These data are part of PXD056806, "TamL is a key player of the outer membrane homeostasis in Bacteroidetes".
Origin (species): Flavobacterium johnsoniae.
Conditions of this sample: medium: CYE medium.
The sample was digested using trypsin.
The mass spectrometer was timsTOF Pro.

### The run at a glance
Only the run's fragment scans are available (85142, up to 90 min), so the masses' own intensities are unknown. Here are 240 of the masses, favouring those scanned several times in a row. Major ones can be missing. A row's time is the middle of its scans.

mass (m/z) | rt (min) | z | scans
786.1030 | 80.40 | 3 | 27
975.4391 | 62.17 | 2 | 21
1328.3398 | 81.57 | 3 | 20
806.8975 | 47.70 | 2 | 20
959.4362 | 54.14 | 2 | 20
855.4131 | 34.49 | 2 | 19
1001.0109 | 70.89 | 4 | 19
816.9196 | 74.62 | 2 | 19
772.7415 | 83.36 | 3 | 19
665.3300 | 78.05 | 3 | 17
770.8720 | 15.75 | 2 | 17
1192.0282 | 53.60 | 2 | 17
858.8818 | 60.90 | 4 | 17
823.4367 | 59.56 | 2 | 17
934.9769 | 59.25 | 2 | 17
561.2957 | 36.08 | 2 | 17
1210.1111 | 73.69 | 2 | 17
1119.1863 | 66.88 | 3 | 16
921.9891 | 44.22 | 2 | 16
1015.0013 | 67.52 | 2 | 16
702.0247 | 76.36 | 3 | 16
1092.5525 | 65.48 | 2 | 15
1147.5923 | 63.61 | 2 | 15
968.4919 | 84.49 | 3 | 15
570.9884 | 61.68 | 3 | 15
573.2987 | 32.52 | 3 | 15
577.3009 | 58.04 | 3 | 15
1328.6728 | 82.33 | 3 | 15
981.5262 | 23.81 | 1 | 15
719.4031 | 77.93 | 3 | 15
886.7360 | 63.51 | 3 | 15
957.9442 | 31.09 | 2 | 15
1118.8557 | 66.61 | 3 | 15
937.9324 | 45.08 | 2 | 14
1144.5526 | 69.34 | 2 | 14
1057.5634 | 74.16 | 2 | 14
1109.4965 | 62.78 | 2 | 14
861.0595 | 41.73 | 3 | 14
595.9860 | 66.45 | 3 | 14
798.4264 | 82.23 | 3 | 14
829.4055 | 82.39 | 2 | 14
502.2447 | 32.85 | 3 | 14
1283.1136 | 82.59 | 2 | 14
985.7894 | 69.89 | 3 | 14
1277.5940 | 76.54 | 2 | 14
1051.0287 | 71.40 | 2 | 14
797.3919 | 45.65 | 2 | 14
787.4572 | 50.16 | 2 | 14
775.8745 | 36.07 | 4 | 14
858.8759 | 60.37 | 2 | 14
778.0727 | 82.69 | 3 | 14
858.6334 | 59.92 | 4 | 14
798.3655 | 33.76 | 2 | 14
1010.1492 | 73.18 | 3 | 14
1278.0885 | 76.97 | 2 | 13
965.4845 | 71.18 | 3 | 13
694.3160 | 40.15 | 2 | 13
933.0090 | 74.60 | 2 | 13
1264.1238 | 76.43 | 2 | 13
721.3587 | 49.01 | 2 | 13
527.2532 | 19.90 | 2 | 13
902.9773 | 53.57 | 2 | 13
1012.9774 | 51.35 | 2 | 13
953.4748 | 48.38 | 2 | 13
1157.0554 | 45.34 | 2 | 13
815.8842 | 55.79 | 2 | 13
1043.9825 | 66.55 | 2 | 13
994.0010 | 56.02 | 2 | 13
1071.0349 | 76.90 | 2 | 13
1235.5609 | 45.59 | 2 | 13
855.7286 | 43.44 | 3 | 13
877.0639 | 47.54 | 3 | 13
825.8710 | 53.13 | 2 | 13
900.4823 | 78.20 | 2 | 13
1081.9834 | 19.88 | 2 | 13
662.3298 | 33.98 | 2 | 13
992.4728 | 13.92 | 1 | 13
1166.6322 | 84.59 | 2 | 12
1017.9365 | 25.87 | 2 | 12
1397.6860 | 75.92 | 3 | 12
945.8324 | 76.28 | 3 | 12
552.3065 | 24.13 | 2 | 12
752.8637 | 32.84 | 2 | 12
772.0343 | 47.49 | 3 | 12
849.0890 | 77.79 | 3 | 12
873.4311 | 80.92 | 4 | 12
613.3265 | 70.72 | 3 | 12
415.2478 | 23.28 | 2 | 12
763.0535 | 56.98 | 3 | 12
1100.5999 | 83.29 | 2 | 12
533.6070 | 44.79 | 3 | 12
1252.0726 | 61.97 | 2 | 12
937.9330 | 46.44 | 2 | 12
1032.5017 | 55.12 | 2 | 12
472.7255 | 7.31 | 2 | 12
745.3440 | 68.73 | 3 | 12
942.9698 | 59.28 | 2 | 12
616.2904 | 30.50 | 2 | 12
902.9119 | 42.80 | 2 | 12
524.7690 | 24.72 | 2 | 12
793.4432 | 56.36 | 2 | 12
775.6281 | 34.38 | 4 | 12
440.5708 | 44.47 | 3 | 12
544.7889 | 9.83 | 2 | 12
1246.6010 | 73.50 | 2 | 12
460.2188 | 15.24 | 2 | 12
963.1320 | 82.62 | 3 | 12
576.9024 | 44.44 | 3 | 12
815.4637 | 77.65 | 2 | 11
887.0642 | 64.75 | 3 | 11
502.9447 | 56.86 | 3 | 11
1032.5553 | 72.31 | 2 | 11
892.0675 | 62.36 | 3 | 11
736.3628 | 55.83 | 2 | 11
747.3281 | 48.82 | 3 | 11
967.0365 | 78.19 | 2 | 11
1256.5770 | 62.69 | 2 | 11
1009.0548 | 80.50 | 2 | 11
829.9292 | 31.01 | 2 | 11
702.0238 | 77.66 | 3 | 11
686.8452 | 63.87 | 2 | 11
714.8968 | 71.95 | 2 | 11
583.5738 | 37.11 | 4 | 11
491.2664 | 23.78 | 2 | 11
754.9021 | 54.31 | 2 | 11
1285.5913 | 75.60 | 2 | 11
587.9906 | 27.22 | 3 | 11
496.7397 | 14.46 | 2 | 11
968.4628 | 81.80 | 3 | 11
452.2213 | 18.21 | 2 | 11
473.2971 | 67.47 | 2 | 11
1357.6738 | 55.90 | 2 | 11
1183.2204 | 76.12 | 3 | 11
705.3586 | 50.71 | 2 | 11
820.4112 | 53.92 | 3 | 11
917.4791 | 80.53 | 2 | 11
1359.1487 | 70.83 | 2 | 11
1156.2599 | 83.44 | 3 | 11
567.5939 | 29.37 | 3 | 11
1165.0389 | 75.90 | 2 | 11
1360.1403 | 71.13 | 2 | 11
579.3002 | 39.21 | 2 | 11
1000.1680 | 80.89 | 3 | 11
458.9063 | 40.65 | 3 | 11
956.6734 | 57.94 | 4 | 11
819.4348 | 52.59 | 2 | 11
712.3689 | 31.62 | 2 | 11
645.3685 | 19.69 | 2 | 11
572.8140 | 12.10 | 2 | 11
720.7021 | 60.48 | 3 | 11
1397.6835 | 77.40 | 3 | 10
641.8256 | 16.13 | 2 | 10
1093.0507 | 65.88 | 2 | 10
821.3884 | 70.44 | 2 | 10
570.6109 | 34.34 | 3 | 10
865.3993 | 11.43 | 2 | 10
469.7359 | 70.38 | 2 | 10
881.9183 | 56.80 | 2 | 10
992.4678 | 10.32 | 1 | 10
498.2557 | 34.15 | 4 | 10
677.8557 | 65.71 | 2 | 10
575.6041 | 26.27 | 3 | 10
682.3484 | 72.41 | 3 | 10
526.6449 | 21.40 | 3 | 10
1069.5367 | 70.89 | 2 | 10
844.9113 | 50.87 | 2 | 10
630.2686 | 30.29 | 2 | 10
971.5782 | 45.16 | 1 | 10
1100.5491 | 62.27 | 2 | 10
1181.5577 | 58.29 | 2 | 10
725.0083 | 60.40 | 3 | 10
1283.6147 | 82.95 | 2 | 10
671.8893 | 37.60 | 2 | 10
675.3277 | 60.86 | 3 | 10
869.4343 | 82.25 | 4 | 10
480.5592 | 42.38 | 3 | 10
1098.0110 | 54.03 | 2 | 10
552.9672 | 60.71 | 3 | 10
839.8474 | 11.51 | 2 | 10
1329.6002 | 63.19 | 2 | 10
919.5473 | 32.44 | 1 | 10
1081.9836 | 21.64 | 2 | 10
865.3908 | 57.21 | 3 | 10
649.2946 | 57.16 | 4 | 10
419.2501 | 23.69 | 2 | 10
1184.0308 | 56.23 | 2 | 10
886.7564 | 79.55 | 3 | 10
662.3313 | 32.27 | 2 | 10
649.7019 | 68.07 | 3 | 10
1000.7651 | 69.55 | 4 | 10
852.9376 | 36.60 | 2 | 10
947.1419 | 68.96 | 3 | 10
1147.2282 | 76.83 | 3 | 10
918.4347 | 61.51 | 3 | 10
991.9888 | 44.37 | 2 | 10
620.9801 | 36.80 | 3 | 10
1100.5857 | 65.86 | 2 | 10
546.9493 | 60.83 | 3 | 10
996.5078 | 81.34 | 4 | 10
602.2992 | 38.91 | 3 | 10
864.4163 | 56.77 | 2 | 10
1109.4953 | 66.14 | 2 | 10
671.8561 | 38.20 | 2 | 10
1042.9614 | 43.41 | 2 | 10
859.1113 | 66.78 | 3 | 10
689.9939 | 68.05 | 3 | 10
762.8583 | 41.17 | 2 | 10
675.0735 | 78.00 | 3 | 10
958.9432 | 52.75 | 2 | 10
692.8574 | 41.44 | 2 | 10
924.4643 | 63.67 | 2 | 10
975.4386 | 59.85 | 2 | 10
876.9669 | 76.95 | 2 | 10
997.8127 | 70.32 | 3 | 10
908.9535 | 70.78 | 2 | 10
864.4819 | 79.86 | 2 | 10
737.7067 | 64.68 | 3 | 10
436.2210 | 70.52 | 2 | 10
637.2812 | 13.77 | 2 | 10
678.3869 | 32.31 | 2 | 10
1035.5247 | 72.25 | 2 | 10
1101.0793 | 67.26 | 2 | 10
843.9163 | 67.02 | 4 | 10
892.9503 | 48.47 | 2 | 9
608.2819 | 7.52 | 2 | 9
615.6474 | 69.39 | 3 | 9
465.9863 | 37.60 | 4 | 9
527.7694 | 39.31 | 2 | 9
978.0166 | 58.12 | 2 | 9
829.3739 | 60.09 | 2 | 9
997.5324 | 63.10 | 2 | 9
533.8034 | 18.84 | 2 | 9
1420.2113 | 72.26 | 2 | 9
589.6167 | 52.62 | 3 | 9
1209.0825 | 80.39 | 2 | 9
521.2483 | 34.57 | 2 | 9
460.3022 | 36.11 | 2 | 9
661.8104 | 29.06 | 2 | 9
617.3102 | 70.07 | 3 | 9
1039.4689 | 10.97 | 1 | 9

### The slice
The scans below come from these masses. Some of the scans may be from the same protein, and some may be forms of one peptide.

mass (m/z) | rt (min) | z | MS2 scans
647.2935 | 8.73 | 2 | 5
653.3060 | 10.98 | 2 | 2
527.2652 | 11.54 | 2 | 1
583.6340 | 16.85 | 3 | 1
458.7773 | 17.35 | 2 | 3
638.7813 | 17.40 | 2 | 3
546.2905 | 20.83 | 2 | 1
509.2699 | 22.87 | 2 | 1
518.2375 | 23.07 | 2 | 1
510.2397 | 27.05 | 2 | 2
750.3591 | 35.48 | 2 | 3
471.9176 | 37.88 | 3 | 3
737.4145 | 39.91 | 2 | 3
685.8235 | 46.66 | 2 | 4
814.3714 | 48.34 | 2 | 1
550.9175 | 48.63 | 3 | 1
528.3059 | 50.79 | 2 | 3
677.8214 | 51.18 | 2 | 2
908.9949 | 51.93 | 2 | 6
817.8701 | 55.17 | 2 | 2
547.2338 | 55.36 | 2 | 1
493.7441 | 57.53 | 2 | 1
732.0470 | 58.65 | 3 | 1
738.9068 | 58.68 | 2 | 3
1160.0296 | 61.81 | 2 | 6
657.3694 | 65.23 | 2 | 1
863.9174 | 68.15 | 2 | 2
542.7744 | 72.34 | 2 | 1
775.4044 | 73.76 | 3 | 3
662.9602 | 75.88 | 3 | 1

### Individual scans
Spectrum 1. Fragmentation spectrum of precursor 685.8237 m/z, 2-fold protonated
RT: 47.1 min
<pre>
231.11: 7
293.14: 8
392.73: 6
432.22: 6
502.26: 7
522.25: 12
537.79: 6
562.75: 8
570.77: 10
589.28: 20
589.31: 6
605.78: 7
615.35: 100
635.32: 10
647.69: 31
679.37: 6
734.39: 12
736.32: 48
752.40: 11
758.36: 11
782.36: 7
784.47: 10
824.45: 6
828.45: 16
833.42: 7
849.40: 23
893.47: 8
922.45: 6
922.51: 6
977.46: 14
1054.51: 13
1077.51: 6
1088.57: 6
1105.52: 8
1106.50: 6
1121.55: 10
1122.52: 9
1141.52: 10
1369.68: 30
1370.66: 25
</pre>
ID: VMYQLM(ox)SPEEK
Est. probability: 99%
Source protein: Cytochrome c oxidase cbb3-type subunit 3 (SAMN05444388_105283, A0A1M7BGB3)
Marked peaks: 231.11 b2, 502.26 y4, 522.25 b4, 570.77 y9(2+), 589.28 y5, 635.32 b5, 736.32 y6, 782.36 b6, 849.40 y7, 977.46 y8, 1122.52 y9-H2O

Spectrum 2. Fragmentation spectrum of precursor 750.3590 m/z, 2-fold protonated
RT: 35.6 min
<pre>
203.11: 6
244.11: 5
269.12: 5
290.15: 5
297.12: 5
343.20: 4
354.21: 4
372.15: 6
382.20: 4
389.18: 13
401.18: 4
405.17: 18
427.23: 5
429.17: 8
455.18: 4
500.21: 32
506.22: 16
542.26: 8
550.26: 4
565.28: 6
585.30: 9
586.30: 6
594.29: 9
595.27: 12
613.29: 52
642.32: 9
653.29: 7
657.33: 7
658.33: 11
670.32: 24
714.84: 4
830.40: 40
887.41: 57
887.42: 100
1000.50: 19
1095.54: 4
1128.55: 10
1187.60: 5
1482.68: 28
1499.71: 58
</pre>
ID: ADAGGQIGPNLTDDR
Est. probability: 99%
Source protein: Cytochrome c oxidase cbb3-type subunit 3 (SAMN05444388_105283, A0A1M7BGB3)
Marked peaks: 269.12 int GPN, 290.15 y2, 297.12 b4-H2O, 372.15 b5, 405.17 y3, 500.21 b6, 506.22 y4, 585.30 a7, 613.29 b7, 642.32 a8, 653.29 b8-NH3, 657.33 y13(2+), 670.32 b8, 714.84 y14(2+), 830.40 y7, 887.42 y8, 1000.50 y9, 1095.54 b12, 1128.55 y10, 1499.71 p

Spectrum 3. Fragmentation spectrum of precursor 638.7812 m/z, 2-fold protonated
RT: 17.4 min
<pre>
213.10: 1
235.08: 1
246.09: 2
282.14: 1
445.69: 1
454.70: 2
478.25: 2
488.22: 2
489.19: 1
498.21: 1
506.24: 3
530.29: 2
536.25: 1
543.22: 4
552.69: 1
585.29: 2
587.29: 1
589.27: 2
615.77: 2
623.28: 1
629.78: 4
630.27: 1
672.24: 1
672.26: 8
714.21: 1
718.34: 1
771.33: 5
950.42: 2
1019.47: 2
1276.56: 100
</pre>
ID: (pyro)-QGISHVESEGGGH
Est. probability: 99%
Source protein: MFS transporter, FHS family, L-fucose permease (SAMN05444388_10234, A0A1M6XT79)
Marked peaks: 213.10 y2, 282.14 b3, 445.69 y9-H2O(2+), 454.70 y9(2+), 488.22 b5-H2O, 498.21 y10(2+), 506.24 b5, 543.22 y6, 587.29 b6-H2O, 629.78 p-H2O(2+), 630.27 p-NH3(2+), 672.26 y7, 771.33 y8, 950.42 b9, 1276.56 p

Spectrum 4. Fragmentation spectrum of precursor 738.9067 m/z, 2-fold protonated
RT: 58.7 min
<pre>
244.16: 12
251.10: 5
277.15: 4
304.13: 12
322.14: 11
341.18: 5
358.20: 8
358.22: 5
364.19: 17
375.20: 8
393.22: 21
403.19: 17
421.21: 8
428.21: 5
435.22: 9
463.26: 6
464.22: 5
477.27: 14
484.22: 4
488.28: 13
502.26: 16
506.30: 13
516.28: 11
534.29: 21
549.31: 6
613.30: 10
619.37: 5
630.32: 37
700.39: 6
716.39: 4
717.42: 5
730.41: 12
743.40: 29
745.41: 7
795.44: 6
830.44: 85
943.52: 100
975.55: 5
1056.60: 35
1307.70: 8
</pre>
ID: VASYILSLQGSNPK
Est. probability: 99%
Source protein: Cytochrome c oxidase cbb3-type subunit 3 (SAMN05444388_105283, A0A1M7BGB3)
Marked peaks: 244.16 y2, 251.10 int SY, 341.18 y3-NH3, 358.20 y3, 364.19 int SYI, 393.22 a4, 403.19 b4-H2O, 421.21 b4, 428.21 y4-NH3, 435.22 int ASYI, 463.26 y9-H2O(2+), 477.27 int SYIL, 502.26 y5, 506.30 a5, 516.28 b5-H2O, 534.29 b5, 613.30 y6-NH3, 630.32 y6, 716.39 b7-H2O, 743.40 y7, 830.44 y8, 943.52 y9, 975.55 b9, 1056.60 y10

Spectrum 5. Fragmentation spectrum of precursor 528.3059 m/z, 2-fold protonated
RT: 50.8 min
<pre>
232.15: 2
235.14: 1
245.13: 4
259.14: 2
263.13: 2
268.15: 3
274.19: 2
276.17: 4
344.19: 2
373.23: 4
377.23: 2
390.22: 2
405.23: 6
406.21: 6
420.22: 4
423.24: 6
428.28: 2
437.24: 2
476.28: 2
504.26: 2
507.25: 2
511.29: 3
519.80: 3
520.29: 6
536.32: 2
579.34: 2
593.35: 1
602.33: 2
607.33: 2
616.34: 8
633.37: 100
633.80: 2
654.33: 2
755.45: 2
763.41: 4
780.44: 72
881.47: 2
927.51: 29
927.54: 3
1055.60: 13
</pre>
ID: KFFPVYVR
Est. probability: 99%
Source protein: Cytochrome c oxidase cbb3-type subunit 3 (SAMN05444388_105283, A0A1M7BGB3)
Marked peaks: 245.13 int FP, 274.19 y2, 276.17 b2, 405.23 b3-H2O, 406.21 b3-NH3, 420.22 y3-NH3, 423.24 b3, 519.80 p-NH3(2+), 520.29 b4, 536.32 y4, 602.33 b5-NH3, 616.34 y5-NH3, 633.37 y5, 763.41 y6-NH3, 780.44 y6, 927.51 y7, 1055.60 p

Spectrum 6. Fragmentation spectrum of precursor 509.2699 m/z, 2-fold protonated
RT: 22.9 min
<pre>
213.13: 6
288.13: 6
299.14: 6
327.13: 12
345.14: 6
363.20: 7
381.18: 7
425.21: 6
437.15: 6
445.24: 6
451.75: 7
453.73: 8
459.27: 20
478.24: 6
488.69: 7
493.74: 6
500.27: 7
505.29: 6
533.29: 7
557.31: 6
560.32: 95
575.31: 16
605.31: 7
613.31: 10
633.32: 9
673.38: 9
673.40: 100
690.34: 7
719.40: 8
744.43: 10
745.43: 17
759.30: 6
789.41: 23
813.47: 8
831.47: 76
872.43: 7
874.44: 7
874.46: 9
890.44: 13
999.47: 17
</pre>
ID: GESALTNAVR
Est. probability: 99%
Source protein: Ankyrin (Fjoh_4067, A5FCJ6)
Marked peaks: 327.13 b4-H2O, 345.14 b4, 459.27 y4, 500.27 p-H2O(2+), 560.32 y5, 673.40 y6, 744.43 y7, 813.47 y8-H2O, 831.47 y8

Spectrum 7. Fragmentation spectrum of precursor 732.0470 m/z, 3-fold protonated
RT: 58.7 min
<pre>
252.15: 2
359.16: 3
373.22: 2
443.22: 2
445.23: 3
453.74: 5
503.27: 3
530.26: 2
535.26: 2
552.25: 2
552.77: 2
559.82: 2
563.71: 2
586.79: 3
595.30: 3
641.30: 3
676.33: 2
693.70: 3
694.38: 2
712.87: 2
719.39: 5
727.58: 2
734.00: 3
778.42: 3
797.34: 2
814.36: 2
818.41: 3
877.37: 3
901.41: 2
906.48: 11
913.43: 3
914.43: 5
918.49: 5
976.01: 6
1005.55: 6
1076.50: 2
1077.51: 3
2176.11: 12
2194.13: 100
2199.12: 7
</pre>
ID: DKDGNNLGVYLVQSYRPAGK
Est. probability: 90%
Source protein: Ankyrin (Fjoh_4067, A5FCJ6)
Marked peaks: 359.16 b3, 445.23 y8-NH3(2+), 453.74 y8(2+), 503.27 y9(2+), 535.26 int QSYR, 559.82 y10(2+), 595.30 b11(2+), 693.70 y19(3+), 719.39 y13(2+), 778.42 y7, 797.34 b8-NH3, 814.36 b8, 906.48 y8, 913.43 b9, 918.49 y17(2+), 976.01 y18(2+), 1005.55 y9, 1076.50 b10, 2194.13 p

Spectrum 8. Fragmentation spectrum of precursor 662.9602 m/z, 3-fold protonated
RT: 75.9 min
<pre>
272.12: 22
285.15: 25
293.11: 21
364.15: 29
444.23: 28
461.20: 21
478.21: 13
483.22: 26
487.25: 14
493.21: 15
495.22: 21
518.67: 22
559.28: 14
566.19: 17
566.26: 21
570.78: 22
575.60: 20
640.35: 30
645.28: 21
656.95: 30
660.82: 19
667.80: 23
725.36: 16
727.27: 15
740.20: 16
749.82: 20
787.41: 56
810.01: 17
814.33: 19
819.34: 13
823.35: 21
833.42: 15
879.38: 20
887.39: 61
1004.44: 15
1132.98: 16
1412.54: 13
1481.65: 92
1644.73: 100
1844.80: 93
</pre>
ID: AAAEYFMDDWFENHLK
Est. probability: 90%
Source protein: protein-tyrosine-phosphatase (SAMN05444388_102574, A0A1M5JK53)
Marked peaks: 293.11 int EY, 364.15 int AEY, 487.25 y7(2+), 656.95 p-H2O(3+), 667.80 y10(2+), 787.41 y6, 814.33 y12-NH3(2+), 887.39 y13(2+), 1481.65 y11, 1644.73 y12, 1844.80 y14

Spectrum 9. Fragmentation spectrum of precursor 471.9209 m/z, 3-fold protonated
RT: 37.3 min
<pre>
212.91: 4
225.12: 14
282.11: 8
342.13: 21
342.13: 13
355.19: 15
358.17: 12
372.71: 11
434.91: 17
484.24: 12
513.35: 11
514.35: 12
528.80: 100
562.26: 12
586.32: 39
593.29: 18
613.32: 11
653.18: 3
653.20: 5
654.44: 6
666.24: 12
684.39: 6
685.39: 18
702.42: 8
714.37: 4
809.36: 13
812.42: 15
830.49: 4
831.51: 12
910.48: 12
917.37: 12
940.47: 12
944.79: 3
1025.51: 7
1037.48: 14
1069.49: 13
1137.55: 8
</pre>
ID: IEDPEKEVEVVK
Est. probability: 85%
Source protein: MFS transporter, FHS family, L-fucose permease (SAMN05444388_10234, A0A1M6XT79)
Marked peaks: 225.12 b2-H2O, 358.17 b3, 484.24 int PEKE, 528.80 y9(2+), 586.32 y10(2+), 684.39 y6-H2O, 830.49 y7, 940.47 b8, 1069.49 b9

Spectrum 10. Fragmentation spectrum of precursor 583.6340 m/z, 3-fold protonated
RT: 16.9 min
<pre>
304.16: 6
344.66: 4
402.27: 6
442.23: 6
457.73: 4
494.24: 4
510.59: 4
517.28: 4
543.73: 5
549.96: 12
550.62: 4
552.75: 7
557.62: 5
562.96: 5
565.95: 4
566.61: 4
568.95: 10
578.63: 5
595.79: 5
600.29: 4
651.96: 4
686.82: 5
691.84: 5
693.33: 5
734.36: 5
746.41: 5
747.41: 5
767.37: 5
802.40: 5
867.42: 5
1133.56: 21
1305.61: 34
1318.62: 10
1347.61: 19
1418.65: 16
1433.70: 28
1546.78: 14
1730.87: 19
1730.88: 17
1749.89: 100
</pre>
ID: TTLKGDYSHTNEAIAK
Est. probability: 99%
Source protein: Polyketide cyclase / dehydrase and lipid transport (SAMN05444388_102329, A0A1M5J055)
Marked peaks: 402.27 y4, 442.23 y8(2+), 746.41 y7, 1133.56 y10, 1305.61 y12, 1347.61 b12, 1418.65 b13, 1433.70 y13, 1546.78 y14

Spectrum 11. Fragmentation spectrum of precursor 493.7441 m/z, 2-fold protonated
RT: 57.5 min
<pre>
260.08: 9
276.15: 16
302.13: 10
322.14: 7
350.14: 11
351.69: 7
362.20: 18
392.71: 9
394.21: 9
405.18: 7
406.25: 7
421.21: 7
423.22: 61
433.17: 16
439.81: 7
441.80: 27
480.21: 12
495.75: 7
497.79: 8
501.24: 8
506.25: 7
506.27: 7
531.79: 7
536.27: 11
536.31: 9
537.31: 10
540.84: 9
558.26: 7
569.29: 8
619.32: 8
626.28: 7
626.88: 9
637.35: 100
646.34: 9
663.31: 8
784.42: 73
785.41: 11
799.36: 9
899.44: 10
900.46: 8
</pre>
ID: SDFTIFEK
Est. probability: 99%
Source protein: Tetratricopeptide TPR_2 repeat protein (Fjoh_2787, A5FG56)
Marked peaks: 276.15 y2, 322.14 a3, 350.14 b3, 362.20 int FTI, 392.71 y6(2+), 423.22 y3, 433.17 b4-H2O, 536.31 y4, 637.35 y5, 784.42 y6, 899.44 y7

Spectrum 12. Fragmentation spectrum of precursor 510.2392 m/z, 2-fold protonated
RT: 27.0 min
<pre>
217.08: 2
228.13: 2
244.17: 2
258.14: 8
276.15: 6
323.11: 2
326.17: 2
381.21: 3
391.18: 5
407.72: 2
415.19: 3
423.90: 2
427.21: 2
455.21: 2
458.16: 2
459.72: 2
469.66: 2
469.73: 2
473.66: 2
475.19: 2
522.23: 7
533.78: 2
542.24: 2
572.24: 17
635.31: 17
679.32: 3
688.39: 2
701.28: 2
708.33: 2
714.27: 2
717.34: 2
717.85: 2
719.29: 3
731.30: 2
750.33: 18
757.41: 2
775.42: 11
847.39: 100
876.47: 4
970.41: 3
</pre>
ID: TAPDLMDEK
Est. probability: 99%
Source protein: Cytochrome c oxidase cbb3-type subunit 3 (SAMN05444388_105283, A0A1M7BGB3)
Marked peaks: 258.14 y2-H2O, 276.15 y2, 326.17 int PDL, 391.18 y3, 415.19 y7-H2O(2+), 459.72 y8(2+), 522.23 y4, 572.24 int PDLMD, 635.31 y5, 701.28 int PDLMDE, 750.33 y6, 847.39 y7

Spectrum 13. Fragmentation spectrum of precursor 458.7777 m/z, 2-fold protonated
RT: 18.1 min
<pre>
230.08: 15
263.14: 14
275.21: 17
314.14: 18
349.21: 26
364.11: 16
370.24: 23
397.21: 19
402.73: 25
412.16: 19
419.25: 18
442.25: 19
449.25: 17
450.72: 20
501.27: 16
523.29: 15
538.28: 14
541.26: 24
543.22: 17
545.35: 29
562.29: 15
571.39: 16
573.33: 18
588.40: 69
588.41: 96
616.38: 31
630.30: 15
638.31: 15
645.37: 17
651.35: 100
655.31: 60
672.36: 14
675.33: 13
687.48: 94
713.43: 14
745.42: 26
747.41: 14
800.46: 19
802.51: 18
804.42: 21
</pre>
ID: NDVSLLKK
Est. probability: 70%
Source protein: Ankyrin (Fjoh_4067, A5FCJ6), if the peptide is right
Marked peaks: 230.08 b2, 275.21 y2, 571.39 y5-NH3, 588.41 y5, 687.48 y6, 802.51 y7

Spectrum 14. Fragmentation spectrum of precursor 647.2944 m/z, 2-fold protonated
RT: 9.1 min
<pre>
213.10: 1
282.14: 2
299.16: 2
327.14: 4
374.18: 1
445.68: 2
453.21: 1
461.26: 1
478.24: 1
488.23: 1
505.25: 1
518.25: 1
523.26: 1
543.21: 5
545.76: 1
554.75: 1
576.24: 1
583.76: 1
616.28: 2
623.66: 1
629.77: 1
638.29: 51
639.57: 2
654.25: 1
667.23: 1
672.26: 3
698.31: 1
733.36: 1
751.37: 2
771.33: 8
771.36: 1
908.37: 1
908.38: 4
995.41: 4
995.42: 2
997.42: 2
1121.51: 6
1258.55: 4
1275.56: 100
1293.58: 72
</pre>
Relative to scan 3, the neutral mass is about 17.03 Da heavier. Recurring here: scan 3's y2, y6, y7 and y8. Moved by the same mass: that scan's b3 to 299.16, b5 to 523.26.
ID: QGISHVESEGGGH
Est. probability: 99%
Source protein: MFS transporter, FHS family, L-fucose permease (SAMN05444388_10234, A0A1M6XT79)
Marked peaks: 213.10 y2, 282.14 b3-NH3, 299.16 b3, 327.14 y4, 445.68 y9-H2O(2+), 505.25 b5-H2O, 523.26 b5, 543.21 y6, 545.76 y11-H2O(2+), 554.75 y11(2+), 638.29 p-H2O(2+), 654.25 y7-H2O, 672.26 y7, 733.36 b7-H2O, 751.37 b7, 771.33 y8, 908.38 y9, 995.42 y10, 1121.51 b12-NH3, 1293.58 p

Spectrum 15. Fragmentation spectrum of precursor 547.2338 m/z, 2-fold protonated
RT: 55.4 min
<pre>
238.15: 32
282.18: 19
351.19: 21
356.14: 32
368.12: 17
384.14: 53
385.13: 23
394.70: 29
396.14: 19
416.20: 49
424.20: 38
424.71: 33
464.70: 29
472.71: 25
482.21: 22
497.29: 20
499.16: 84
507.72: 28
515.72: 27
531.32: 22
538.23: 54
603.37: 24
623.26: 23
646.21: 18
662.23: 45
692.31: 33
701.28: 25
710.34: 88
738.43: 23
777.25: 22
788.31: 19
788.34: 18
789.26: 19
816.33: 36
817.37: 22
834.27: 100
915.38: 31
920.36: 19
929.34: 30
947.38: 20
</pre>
ID: MDHDYDGIK
Est. probability: 99%
Source protein: Cytochrome c oxidase cbb3-type subunit 3 (SAMN05444388_105283, A0A1M7BGB3)
Marked peaks: 356.14 a3, 384.14 b3, 424.20 y7(2+), 472.71 y8-H2O(2+), 499.16 b4, 538.23 p-H2O(2+), 662.23 b5, 692.31 y6-H2O, 710.34 y6, 777.25 b6, 834.27 b7, 929.34 b8-H2O

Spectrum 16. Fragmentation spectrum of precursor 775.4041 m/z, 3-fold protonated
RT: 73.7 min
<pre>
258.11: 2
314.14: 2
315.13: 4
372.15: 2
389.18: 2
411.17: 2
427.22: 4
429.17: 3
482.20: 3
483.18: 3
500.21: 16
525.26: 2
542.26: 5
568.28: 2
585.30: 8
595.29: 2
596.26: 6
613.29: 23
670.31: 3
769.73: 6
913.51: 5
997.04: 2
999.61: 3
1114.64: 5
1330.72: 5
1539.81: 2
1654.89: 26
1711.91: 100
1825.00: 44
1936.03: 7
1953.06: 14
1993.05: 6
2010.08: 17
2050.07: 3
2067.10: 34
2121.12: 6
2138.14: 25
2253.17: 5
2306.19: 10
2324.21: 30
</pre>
Against scan 2, this peptide measures about 824.49 Da heavier. The peaks in common include that scan's b5, b6, b7 and b8. Shifted by that mass: that scan's y2 to 1114.64 (y10 here), y4 to 1330.72 (y12 here), y7 to 1654.89 (y15 here), y8 to 1711.91 (y16 here), y9 to 1825.00 (y17 here).
ID: ADAGGQIGPNLTDDRWILGGGIK
Est. probability: 99%
Source protein: Cytochrome c oxidase cbb3-type subunit 3 (SAMN05444388_105283, A0A1M7BGB3)
Marked peaks: 258.11 b3, 314.14 int AGGQ, 315.13 b4, 372.15 b5, 482.20 b6-H2O, 483.18 b6-NH3, 500.21 b6, 585.30 a7, 595.29 b7-H2O, 596.26 b7-NH3, 613.29 b7, 670.31 b8, 769.73 p-NH3(3+), 997.04 y19-NH3(2+), 999.61 y9, 1114.64 y10, 1330.72 y12, 1539.81 y14-H2O, 1654.89 y15, 1711.91 y16, 1825.00 y17, 1936.03 y18-NH3, 1953.06 y18, 1993.05 y19-NH3, 2010.08 y19, 2050.07 y20-NH3, 2067.10 y20, 2121.12 y21-NH3, 2138.14 y21, 2253.17 y22, 2324.21 p

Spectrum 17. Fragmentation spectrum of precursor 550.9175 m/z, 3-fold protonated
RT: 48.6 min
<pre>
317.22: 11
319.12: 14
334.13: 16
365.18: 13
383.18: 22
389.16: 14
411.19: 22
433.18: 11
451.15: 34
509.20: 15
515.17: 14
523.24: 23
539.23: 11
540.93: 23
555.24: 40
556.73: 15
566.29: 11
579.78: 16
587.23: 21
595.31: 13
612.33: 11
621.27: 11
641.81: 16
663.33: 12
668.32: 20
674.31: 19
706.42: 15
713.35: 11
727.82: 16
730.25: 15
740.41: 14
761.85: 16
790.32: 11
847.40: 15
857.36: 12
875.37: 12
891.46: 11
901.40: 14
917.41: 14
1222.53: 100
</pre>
ID: EADLLM(ox)DHDYDGIK
Est. probability: 90%
Source protein: Cytochrome c oxidase cbb3-type subunit 3 (SAMN05444388_105283, A0A1M7BGB3)
Marked peaks: 317.22 y3, 411.19 b4-H2O, 451.15 int DYDG, 523.24 y9-CH4SO(2+), 555.24 y9(2+), 595.31 y5, 668.32 y11(2+), 847.40 y7, 1222.53 y10

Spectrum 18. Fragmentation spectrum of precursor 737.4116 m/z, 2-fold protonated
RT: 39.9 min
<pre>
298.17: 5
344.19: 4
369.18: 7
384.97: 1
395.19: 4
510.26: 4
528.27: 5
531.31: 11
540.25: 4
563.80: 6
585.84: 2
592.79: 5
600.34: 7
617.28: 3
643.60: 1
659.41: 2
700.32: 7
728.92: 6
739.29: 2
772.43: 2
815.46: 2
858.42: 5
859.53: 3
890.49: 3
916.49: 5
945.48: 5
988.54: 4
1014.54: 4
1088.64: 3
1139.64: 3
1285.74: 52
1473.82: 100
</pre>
ID: TSPTVETVKAEIAK
Est. probability: 90%
Source protein: Ankyrin (Fjoh_4067, A5FCJ6)
Marked peaks: 298.17 int PTV, 369.18 b4-H2O, 531.31 y5, 585.84 y11-H2O(2+), 659.41 y6, 859.53 y8, 1014.54 b10, 1285.74 y12, 1473.82 p

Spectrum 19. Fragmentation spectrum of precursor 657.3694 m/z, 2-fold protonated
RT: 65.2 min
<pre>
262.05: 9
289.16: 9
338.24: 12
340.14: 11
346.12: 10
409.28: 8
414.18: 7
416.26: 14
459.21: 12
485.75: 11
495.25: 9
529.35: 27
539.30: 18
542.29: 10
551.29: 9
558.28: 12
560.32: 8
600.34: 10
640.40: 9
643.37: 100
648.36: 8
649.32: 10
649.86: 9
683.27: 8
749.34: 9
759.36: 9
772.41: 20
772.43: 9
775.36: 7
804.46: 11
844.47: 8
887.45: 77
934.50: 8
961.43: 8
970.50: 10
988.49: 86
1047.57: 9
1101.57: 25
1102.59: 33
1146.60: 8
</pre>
ID: VLLTDEPSLAAGK
Est. probability: 90%
Source protein: Cytochrome c oxidase cbb3-type subunit 3 (SAMN05444388_105283, A0A1M7BGB3)
Marked peaks: 346.12 int TDE, 409.28 b4-H2O, 459.21 int LTDE, 485.75 y10-H2O(2+), 542.29 y11-H2O(2+), 551.29 y11(2+), 643.37 y7, 648.36 p-H2O(2+), 772.41 y8, 887.45 y9, 970.50 y10-H2O, 988.49 y10, 1101.57 y11

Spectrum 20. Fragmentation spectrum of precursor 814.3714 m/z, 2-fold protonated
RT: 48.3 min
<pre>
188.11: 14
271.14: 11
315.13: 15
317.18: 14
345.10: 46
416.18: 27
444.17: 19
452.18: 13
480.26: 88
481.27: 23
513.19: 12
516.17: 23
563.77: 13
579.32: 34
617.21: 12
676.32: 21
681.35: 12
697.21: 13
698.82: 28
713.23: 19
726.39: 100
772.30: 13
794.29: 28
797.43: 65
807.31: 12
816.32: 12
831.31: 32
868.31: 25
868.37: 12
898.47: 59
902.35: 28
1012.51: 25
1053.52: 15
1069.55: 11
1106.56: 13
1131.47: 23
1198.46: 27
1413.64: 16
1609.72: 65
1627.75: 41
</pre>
ID: DVDNDGNTAFVYAAR
Est. probability: 99%
Source protein: Ankyrin (Fjoh_4067, A5FCJ6)
Marked peaks: 345.10 int DND, 444.17 b4, 480.26 y4, 579.32 y5, 698.82 y13-NH3(2+), 713.23 b7-NH3, 726.39 y6, 797.43 y7, 831.31 b8, 898.47 y8, 902.35 b9, 1012.51 y9, 1069.55 y10, 1131.47 b11-NH3, 1413.64 y13

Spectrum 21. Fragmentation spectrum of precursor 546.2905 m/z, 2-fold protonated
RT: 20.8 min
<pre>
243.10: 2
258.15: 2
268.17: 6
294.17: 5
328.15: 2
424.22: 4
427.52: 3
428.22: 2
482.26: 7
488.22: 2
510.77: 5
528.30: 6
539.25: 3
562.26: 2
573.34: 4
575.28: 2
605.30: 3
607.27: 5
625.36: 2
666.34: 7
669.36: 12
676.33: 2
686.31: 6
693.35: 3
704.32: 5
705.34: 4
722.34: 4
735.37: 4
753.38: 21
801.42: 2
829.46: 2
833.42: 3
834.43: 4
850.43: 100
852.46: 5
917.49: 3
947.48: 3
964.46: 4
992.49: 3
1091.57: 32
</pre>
ID: AGLPSKDFEK
Est. probability: 99%
Source protein: Tetratricopeptide TPR_2 repeat protein (Fjoh_2787, A5FG56)
Marked peaks: 258.15 y2-H2O, 428.22 int PSKD, 482.26 y8(2+), 510.77 y9(2+), 575.28 int PSKDF, 666.34 y5, 669.36 b7, 704.32 int PSKDFE, 735.37 y6-H2O, 753.38 y6, 850.43 y7, 1091.57 p

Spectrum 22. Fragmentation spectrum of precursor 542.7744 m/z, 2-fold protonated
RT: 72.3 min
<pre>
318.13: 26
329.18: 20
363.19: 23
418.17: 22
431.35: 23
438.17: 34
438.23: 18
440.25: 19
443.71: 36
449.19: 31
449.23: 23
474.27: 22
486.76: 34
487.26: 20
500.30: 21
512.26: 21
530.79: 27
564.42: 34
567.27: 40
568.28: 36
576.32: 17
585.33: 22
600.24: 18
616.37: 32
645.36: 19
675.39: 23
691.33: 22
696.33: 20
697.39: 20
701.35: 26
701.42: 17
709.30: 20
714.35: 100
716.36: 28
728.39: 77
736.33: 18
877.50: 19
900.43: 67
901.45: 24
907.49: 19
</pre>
ID: AIWFGFESK
Est. probability: 99%
Source protein: Tetratricopeptide TPR_2 repeat protein (Fjoh_2787, A5FG56)
Marked peaks: 363.19 y3, 567.27 y5, 696.33 y6-H2O, 714.35 y6, 900.43 y7

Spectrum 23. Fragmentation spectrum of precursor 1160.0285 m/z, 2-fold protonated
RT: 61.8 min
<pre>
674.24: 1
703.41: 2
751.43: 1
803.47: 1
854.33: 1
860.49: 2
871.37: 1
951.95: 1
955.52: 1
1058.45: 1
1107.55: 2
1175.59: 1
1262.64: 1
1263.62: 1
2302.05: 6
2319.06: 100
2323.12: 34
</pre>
ID: TSGNGGSFYWSGEEGTGNAVTLK
Est. probability: 90%
Source protein: Polyketide cyclase / dehydrase and lipid transport (SAMN05444388_102329, A0A1M5J055)
Marked peaks: 803.47 y8, 860.49 y9, 871.37 b9, 951.95 y18(2+), 1175.59 y12, 1262.64 y13

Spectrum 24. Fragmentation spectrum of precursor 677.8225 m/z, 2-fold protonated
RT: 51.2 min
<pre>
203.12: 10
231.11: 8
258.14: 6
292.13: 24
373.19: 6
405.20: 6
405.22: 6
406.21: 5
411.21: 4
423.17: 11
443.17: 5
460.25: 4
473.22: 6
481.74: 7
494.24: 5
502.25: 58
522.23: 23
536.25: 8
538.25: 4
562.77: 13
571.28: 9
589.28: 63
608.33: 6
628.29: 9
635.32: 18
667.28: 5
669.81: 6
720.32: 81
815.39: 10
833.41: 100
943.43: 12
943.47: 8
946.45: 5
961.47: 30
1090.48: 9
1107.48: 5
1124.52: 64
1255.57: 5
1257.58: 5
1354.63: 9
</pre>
Relative to scan 1, the neutral mass is about 16.00 Da lighter. The peaks in common include scan 1's b2, b4, b5, y4 and y5. Shifted by that mass, divided by the ion's charge: scan 1's y6 to 720.32, y7 to 833.41, y8 to 961.47, y9(2+) to 562.77.
ID: VMYQLMSPEEK
Est. probability: 99%
Source protein: Cytochrome c oxidase cbb3-type subunit 3 (SAMN05444388_105283, A0A1M7BGB3)
Marked peaks: 203.12 a2, 231.11 b2, 258.14 y2-H2O, 292.13 int YQ, 373.19 int QLM, 405.20 y3, 405.22 int YQL, 423.17 int MYQ, 502.25 y4, 522.23 b4, 536.25 int MYQL, 562.77 y9(2+), 571.28 y5-H2O, 589.28 y5, 628.29 y10(2+), 635.32 b5, 720.32 y6, 815.39 y7-H2O, 833.41 y7, 961.47 y8, 1124.52 y9, 1255.57 y10, 1354.63 p

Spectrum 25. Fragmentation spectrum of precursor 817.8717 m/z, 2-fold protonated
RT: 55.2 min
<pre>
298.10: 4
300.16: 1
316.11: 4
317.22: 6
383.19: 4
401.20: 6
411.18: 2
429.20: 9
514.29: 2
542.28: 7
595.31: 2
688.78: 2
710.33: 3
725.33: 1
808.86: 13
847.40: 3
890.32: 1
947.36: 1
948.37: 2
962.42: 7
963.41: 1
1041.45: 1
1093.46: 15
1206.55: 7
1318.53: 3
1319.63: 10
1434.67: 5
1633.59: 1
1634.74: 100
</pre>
Against scan 17, this peptide measures about 16.00 Da lighter. Recurring here: that scan's y3, y5 and y7. Moved by the same mass: that scan's y10 to 1206.55.
ID: EADLLMDHDYDGIK
Est. probability: 99%
Source protein: Cytochrome c oxidase cbb3-type subunit 3 (SAMN05444388_105283, A0A1M7BGB3)
Marked peaks: 298.10 b3-H2O, 300.16 int ADL, 316.11 b3, 317.22 y3, 401.20 a4, 411.18 b4-H2O, 429.20 b4, 514.29 a5, 542.28 b5, 595.31 y5, 710.33 y6, 808.86 p-H2O(2+), 847.40 y7, 962.42 y8, 1093.46 y9, 1206.55 y10, 1318.53 b11, 1319.63 y11, 1434.67 y12, 1634.74 p

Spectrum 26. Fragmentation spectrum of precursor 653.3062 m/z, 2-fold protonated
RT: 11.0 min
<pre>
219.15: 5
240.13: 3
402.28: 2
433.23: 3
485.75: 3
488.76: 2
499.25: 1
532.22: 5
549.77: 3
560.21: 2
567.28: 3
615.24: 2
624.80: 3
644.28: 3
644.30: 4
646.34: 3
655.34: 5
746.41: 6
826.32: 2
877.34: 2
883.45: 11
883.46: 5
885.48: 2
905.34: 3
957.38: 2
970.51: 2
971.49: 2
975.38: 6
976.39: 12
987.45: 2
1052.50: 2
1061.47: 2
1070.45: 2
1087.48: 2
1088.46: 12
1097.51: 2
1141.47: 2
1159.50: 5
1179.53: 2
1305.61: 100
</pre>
Compared with scan 10, the neutral mass is about 443.28 Da lighter. The peaks in common include that scan's y4 and y7. Shifted by that mass: scan 10's b13 to 975.38 (b9 here).
ID: GDYSHTNEAIAK
Est. probability: 99%
Source protein: Polyketide cyclase / dehydrase and lipid transport (SAMN05444388_102329, A0A1M5J055)
Marked peaks: 402.28 y4, 433.23 y8-H2O(2+), 485.75 y9(2+), 560.21 b5, 567.28 y10(2+), 624.80 y11(2+), 644.30 p-H2O(2+), 746.41 y7, 883.46 y8, 957.38 b9-H2O, 970.51 y9, 975.38 b9, 1070.45 b10-H2O, 1088.46 b10, 1141.47 b11-H2O, 1159.50 b11, 1305.61 p

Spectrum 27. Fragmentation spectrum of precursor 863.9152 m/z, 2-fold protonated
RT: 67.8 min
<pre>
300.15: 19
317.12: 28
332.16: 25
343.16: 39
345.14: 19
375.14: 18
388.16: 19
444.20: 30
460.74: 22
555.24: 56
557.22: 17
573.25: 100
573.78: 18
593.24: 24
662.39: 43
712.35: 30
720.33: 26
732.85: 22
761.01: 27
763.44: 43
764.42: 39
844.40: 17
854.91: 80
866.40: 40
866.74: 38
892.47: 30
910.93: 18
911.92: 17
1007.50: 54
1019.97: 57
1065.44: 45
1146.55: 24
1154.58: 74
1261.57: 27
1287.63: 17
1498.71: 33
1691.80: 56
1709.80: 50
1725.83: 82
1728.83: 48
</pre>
ID: DINTEFDETPYALAK
Est. probability: 99%
Source protein: Ankyrin (Fjoh_4067, A5FCJ6)
Marked peaks: 332.16 int PYA, 343.16 b3, 345.14 int NTE, 444.20 b4, 555.24 b5-H2O, 573.25 b5, 662.39 y6, 720.33 b6, 763.44 y7, 854.91 p-H2O(2+), 892.47 y8, 1007.50 y9, 1065.44 b9, 1154.58 y10, 1498.71 y13

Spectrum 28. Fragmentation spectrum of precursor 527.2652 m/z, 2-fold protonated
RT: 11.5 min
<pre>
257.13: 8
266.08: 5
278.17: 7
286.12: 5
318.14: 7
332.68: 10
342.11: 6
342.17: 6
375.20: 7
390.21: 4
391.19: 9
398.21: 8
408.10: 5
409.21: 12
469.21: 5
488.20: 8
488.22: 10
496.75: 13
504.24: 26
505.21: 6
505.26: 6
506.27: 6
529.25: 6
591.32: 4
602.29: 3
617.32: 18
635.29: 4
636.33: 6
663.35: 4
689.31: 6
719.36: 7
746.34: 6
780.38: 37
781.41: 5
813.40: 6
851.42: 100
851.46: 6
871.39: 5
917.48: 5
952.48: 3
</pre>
ID: TTAYINNEK
Est. probability: 99%
Source protein: Polyketide cyclase / dehydrase and lipid transport (SAMN05444388_102329, A0A1M5J055)
Marked peaks: 390.21 y3, 504.24 y4, 617.32 y5, 780.38 y6, 851.42 y7, 952.48 y8

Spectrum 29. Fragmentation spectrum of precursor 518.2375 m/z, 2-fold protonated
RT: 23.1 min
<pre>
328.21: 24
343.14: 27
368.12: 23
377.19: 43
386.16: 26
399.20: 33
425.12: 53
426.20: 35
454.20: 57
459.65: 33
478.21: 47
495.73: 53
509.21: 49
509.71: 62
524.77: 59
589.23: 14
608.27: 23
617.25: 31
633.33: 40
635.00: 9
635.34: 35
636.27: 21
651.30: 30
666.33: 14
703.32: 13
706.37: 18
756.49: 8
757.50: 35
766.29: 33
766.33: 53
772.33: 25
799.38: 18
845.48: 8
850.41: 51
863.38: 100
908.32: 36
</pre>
Relative to scan 12, this peptide measures about 16.00 Da heavier. Shifted by that mass: scan 12's y5 to 651.30, y6 to 766.33, y7 to 863.38.
ID: TAPDLM(ox)DEK
Est. probability: 90%
Source protein: Cytochrome c oxidase cbb3-type subunit 3 (SAMN05444388_105283, A0A1M7BGB3)
Marked peaks: 651.30 y5, 766.33 y6, 799.38 y7-CH4SO, 863.38 y7

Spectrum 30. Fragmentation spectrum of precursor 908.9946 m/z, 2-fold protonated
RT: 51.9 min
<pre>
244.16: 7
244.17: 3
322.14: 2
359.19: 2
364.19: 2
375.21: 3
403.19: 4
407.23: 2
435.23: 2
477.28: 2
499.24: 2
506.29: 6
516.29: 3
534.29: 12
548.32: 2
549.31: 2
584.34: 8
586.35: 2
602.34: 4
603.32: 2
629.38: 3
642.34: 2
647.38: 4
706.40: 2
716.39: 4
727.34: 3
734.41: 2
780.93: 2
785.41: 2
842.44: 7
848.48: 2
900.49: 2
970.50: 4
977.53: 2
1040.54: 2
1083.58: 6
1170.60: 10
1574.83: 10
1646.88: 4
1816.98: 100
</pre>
Compared with scan 4, the neutral mass is about 340.18 Da heavier. Shared peaks include scan 4's b5 and y2. Shifted by that mass: scan 4's y5 to 842.44 (y8 here), y6 to 970.50 (y9 here), y7 to 1083.58 (y10 here), y8 to 1170.60 (y11 here).
ID: VASYILSLQGSNPKDPK
Est. probability: 99%
Source protein: Cytochrome c oxidase cbb3-type subunit 3 (SAMN05444388_105283, A0A1M7BGB3)
Marked peaks: 244.17 y2, 322.14 int ASY, 359.19 y3, 364.19 int SYI, 403.19 b4-H2O, 435.23 int ASYI, 506.29 a5, 516.29 b5-H2O, 534.29 b5, 584.34 y5, 642.34 y12(2+), 647.38 b6, 716.39 b7-H2O, 734.41 b7, 785.41 y7, 842.44 y8, 900.49 p-NH3(2+), 970.50 y9, 1083.58 y10, 1170.60 y11, 1646.88 y15, 1816.98 p

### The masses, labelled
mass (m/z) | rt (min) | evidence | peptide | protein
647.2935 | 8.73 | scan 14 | QGISHVESEGGGH | MFS transporter, FHS family, L-fucose permease (A0A1M6XT79)
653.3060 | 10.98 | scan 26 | GDYSHTNEAIAK | Polyketide cyclase / dehydrase and lipid transport (A0A1M5J055)
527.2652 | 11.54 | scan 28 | TTAYINNEK | Polyketide cyclase / dehydrase and lipid transport (A0A1M5J055)
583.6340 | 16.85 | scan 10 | TTLKGDYSHTNEAIAK | Polyketide cyclase / dehydrase and lipid transport (A0A1M5J055)
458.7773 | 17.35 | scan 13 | NDVSLLKK (uncertain) | Ankyrin (A5FCJ6), if the peptide is right
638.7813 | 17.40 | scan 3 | (pyro)-QGISHVESEGGGH | MFS transporter, FHS family, L-fucose permease (A0A1M6XT79)
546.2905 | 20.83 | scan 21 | AGLPSKDFEK | Tetratricopeptide TPR_2 repeat protein (A5FG56)
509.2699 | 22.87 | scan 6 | GESALTNAVR | Ankyrin (A5FCJ6)
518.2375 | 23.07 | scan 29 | TAPDLM(ox)DEK | Cytochrome c oxidase cbb3-type subunit 3 (A0A1M7BGB3)
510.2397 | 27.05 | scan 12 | TAPDLMDEK | Cytochrome c oxidase cbb3-type subunit 3 (A0A1M7BGB3)
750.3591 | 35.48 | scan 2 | ADAGGQIGPNLTDDR | Cytochrome c oxidase cbb3-type subunit 3 (A0A1M7BGB3)
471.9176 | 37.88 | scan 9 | IEDPEKEVEVVK | MFS transporter, FHS family, L-fucose permease (A0A1M6XT79)
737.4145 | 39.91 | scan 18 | TSPTVETVKAEIAK | Ankyrin (A5FCJ6)
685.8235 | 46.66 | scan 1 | VMYQLM(ox)SPEEK | Cytochrome c oxidase cbb3-type subunit 3 (A0A1M7BGB3)
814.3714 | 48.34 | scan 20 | DVDNDGNTAFVYAAR | Ankyrin (A5FCJ6)
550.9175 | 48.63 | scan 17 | EADLLM(ox)DHDYDGIK | Cytochrome c oxidase cbb3-type subunit 3 (A0A1M7BGB3)
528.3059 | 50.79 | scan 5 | KFFPVYVR | Cytochrome c oxidase cbb3-type subunit 3 (A0A1M7BGB3)
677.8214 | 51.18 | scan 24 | VMYQLMSPEEK | Cytochrome c oxidase cbb3-type subunit 3 (A0A1M7BGB3)
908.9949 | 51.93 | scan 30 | VASYILSLQGSNPKDPK | Cytochrome c oxidase cbb3-type subunit 3 (A0A1M7BGB3)
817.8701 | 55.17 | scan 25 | EADLLMDHDYDGIK | Cytochrome c oxidase cbb3-type subunit 3 (A0A1M7BGB3)
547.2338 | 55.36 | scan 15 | MDHDYDGIK | Cytochrome c oxidase cbb3-type subunit 3 (A0A1M7BGB3)
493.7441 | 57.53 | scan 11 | SDFTIFEK | Tetratricopeptide TPR_2 repeat protein (A5FG56)
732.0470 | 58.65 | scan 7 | DKDGNNLGVYLVQSYRPAGK | Ankyrin (A5FCJ6)
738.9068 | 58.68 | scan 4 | VASYILSLQGSNPK | Cytochrome c oxidase cbb3-type subunit 3 (A0A1M7BGB3)
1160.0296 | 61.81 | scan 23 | TSGNGGSFYWSGEEGTGNAVTLK | Polyketide cyclase / dehydrase and lipid transport (A0A1M5J055)
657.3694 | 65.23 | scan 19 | VLLTDEPSLAAGK | Cytochrome c oxidase cbb3-type subunit 3 (A0A1M7BGB3)
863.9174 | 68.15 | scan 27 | DINTEFDETPYALAK | Ankyrin (A5FCJ6)
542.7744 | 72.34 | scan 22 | AIWFGFESK | Tetratricopeptide TPR_2 repeat protein (A5FG56)
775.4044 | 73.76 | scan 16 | ADAGGQIGPNLTDDRWILGGGIK | Cytochrome c oxidase cbb3-type subunit 3 (A0A1M7BGB3)
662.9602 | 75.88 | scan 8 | AAAEYFMDDWFENHLK | protein-tyrosine-phosphatase (A0A1M5JK53)

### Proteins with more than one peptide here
- Scans 1, 2, 4, 5, 12, 15, 16, 17, 19, 24, 25, 29 and 30: 10 peptides of Cytochrome c oxidase cbb3-type subunit 3 (SAMN05444388_105283, A0A1M7BGB3). These scans cover residues 3-10, 64-74, 107-120, 177-185, 188-200, 213-235 and 266-282 of its 313 residues.
- Scans 3, 9 and 14: 2 peptides of MFS transporter, FHS family, L-fucose permease (SAMN05444388_10234, A0A1M6XT79). These scans cover residues 207-218 and 476-488 of its 488 residues.
- Scans 6, 7, 18, 20 and 27: 5 peptides of Ankyrin (Fjoh_4067, A5FCJ6). These scans cover residues 33-46, 189-203, 327-336, 357-376 and 465-479 of its 495 residues. Scan 13 may belong here too.
- Scans 10, 23, 26 and 28: 4 peptides of Polyketide cyclase / dehydrase and lipid transport (SAMN05444388_102329, A0A1M5J055). These scans cover residues 75-97 and 279-303 of its 393 residues.
- Scans 11, 21 and 22: 3 peptides of Tetratricopeptide TPR_2 repeat protein (Fjoh_2787, A5FG56). These scans cover residues 160-168 and 377-394 of its 400 residues.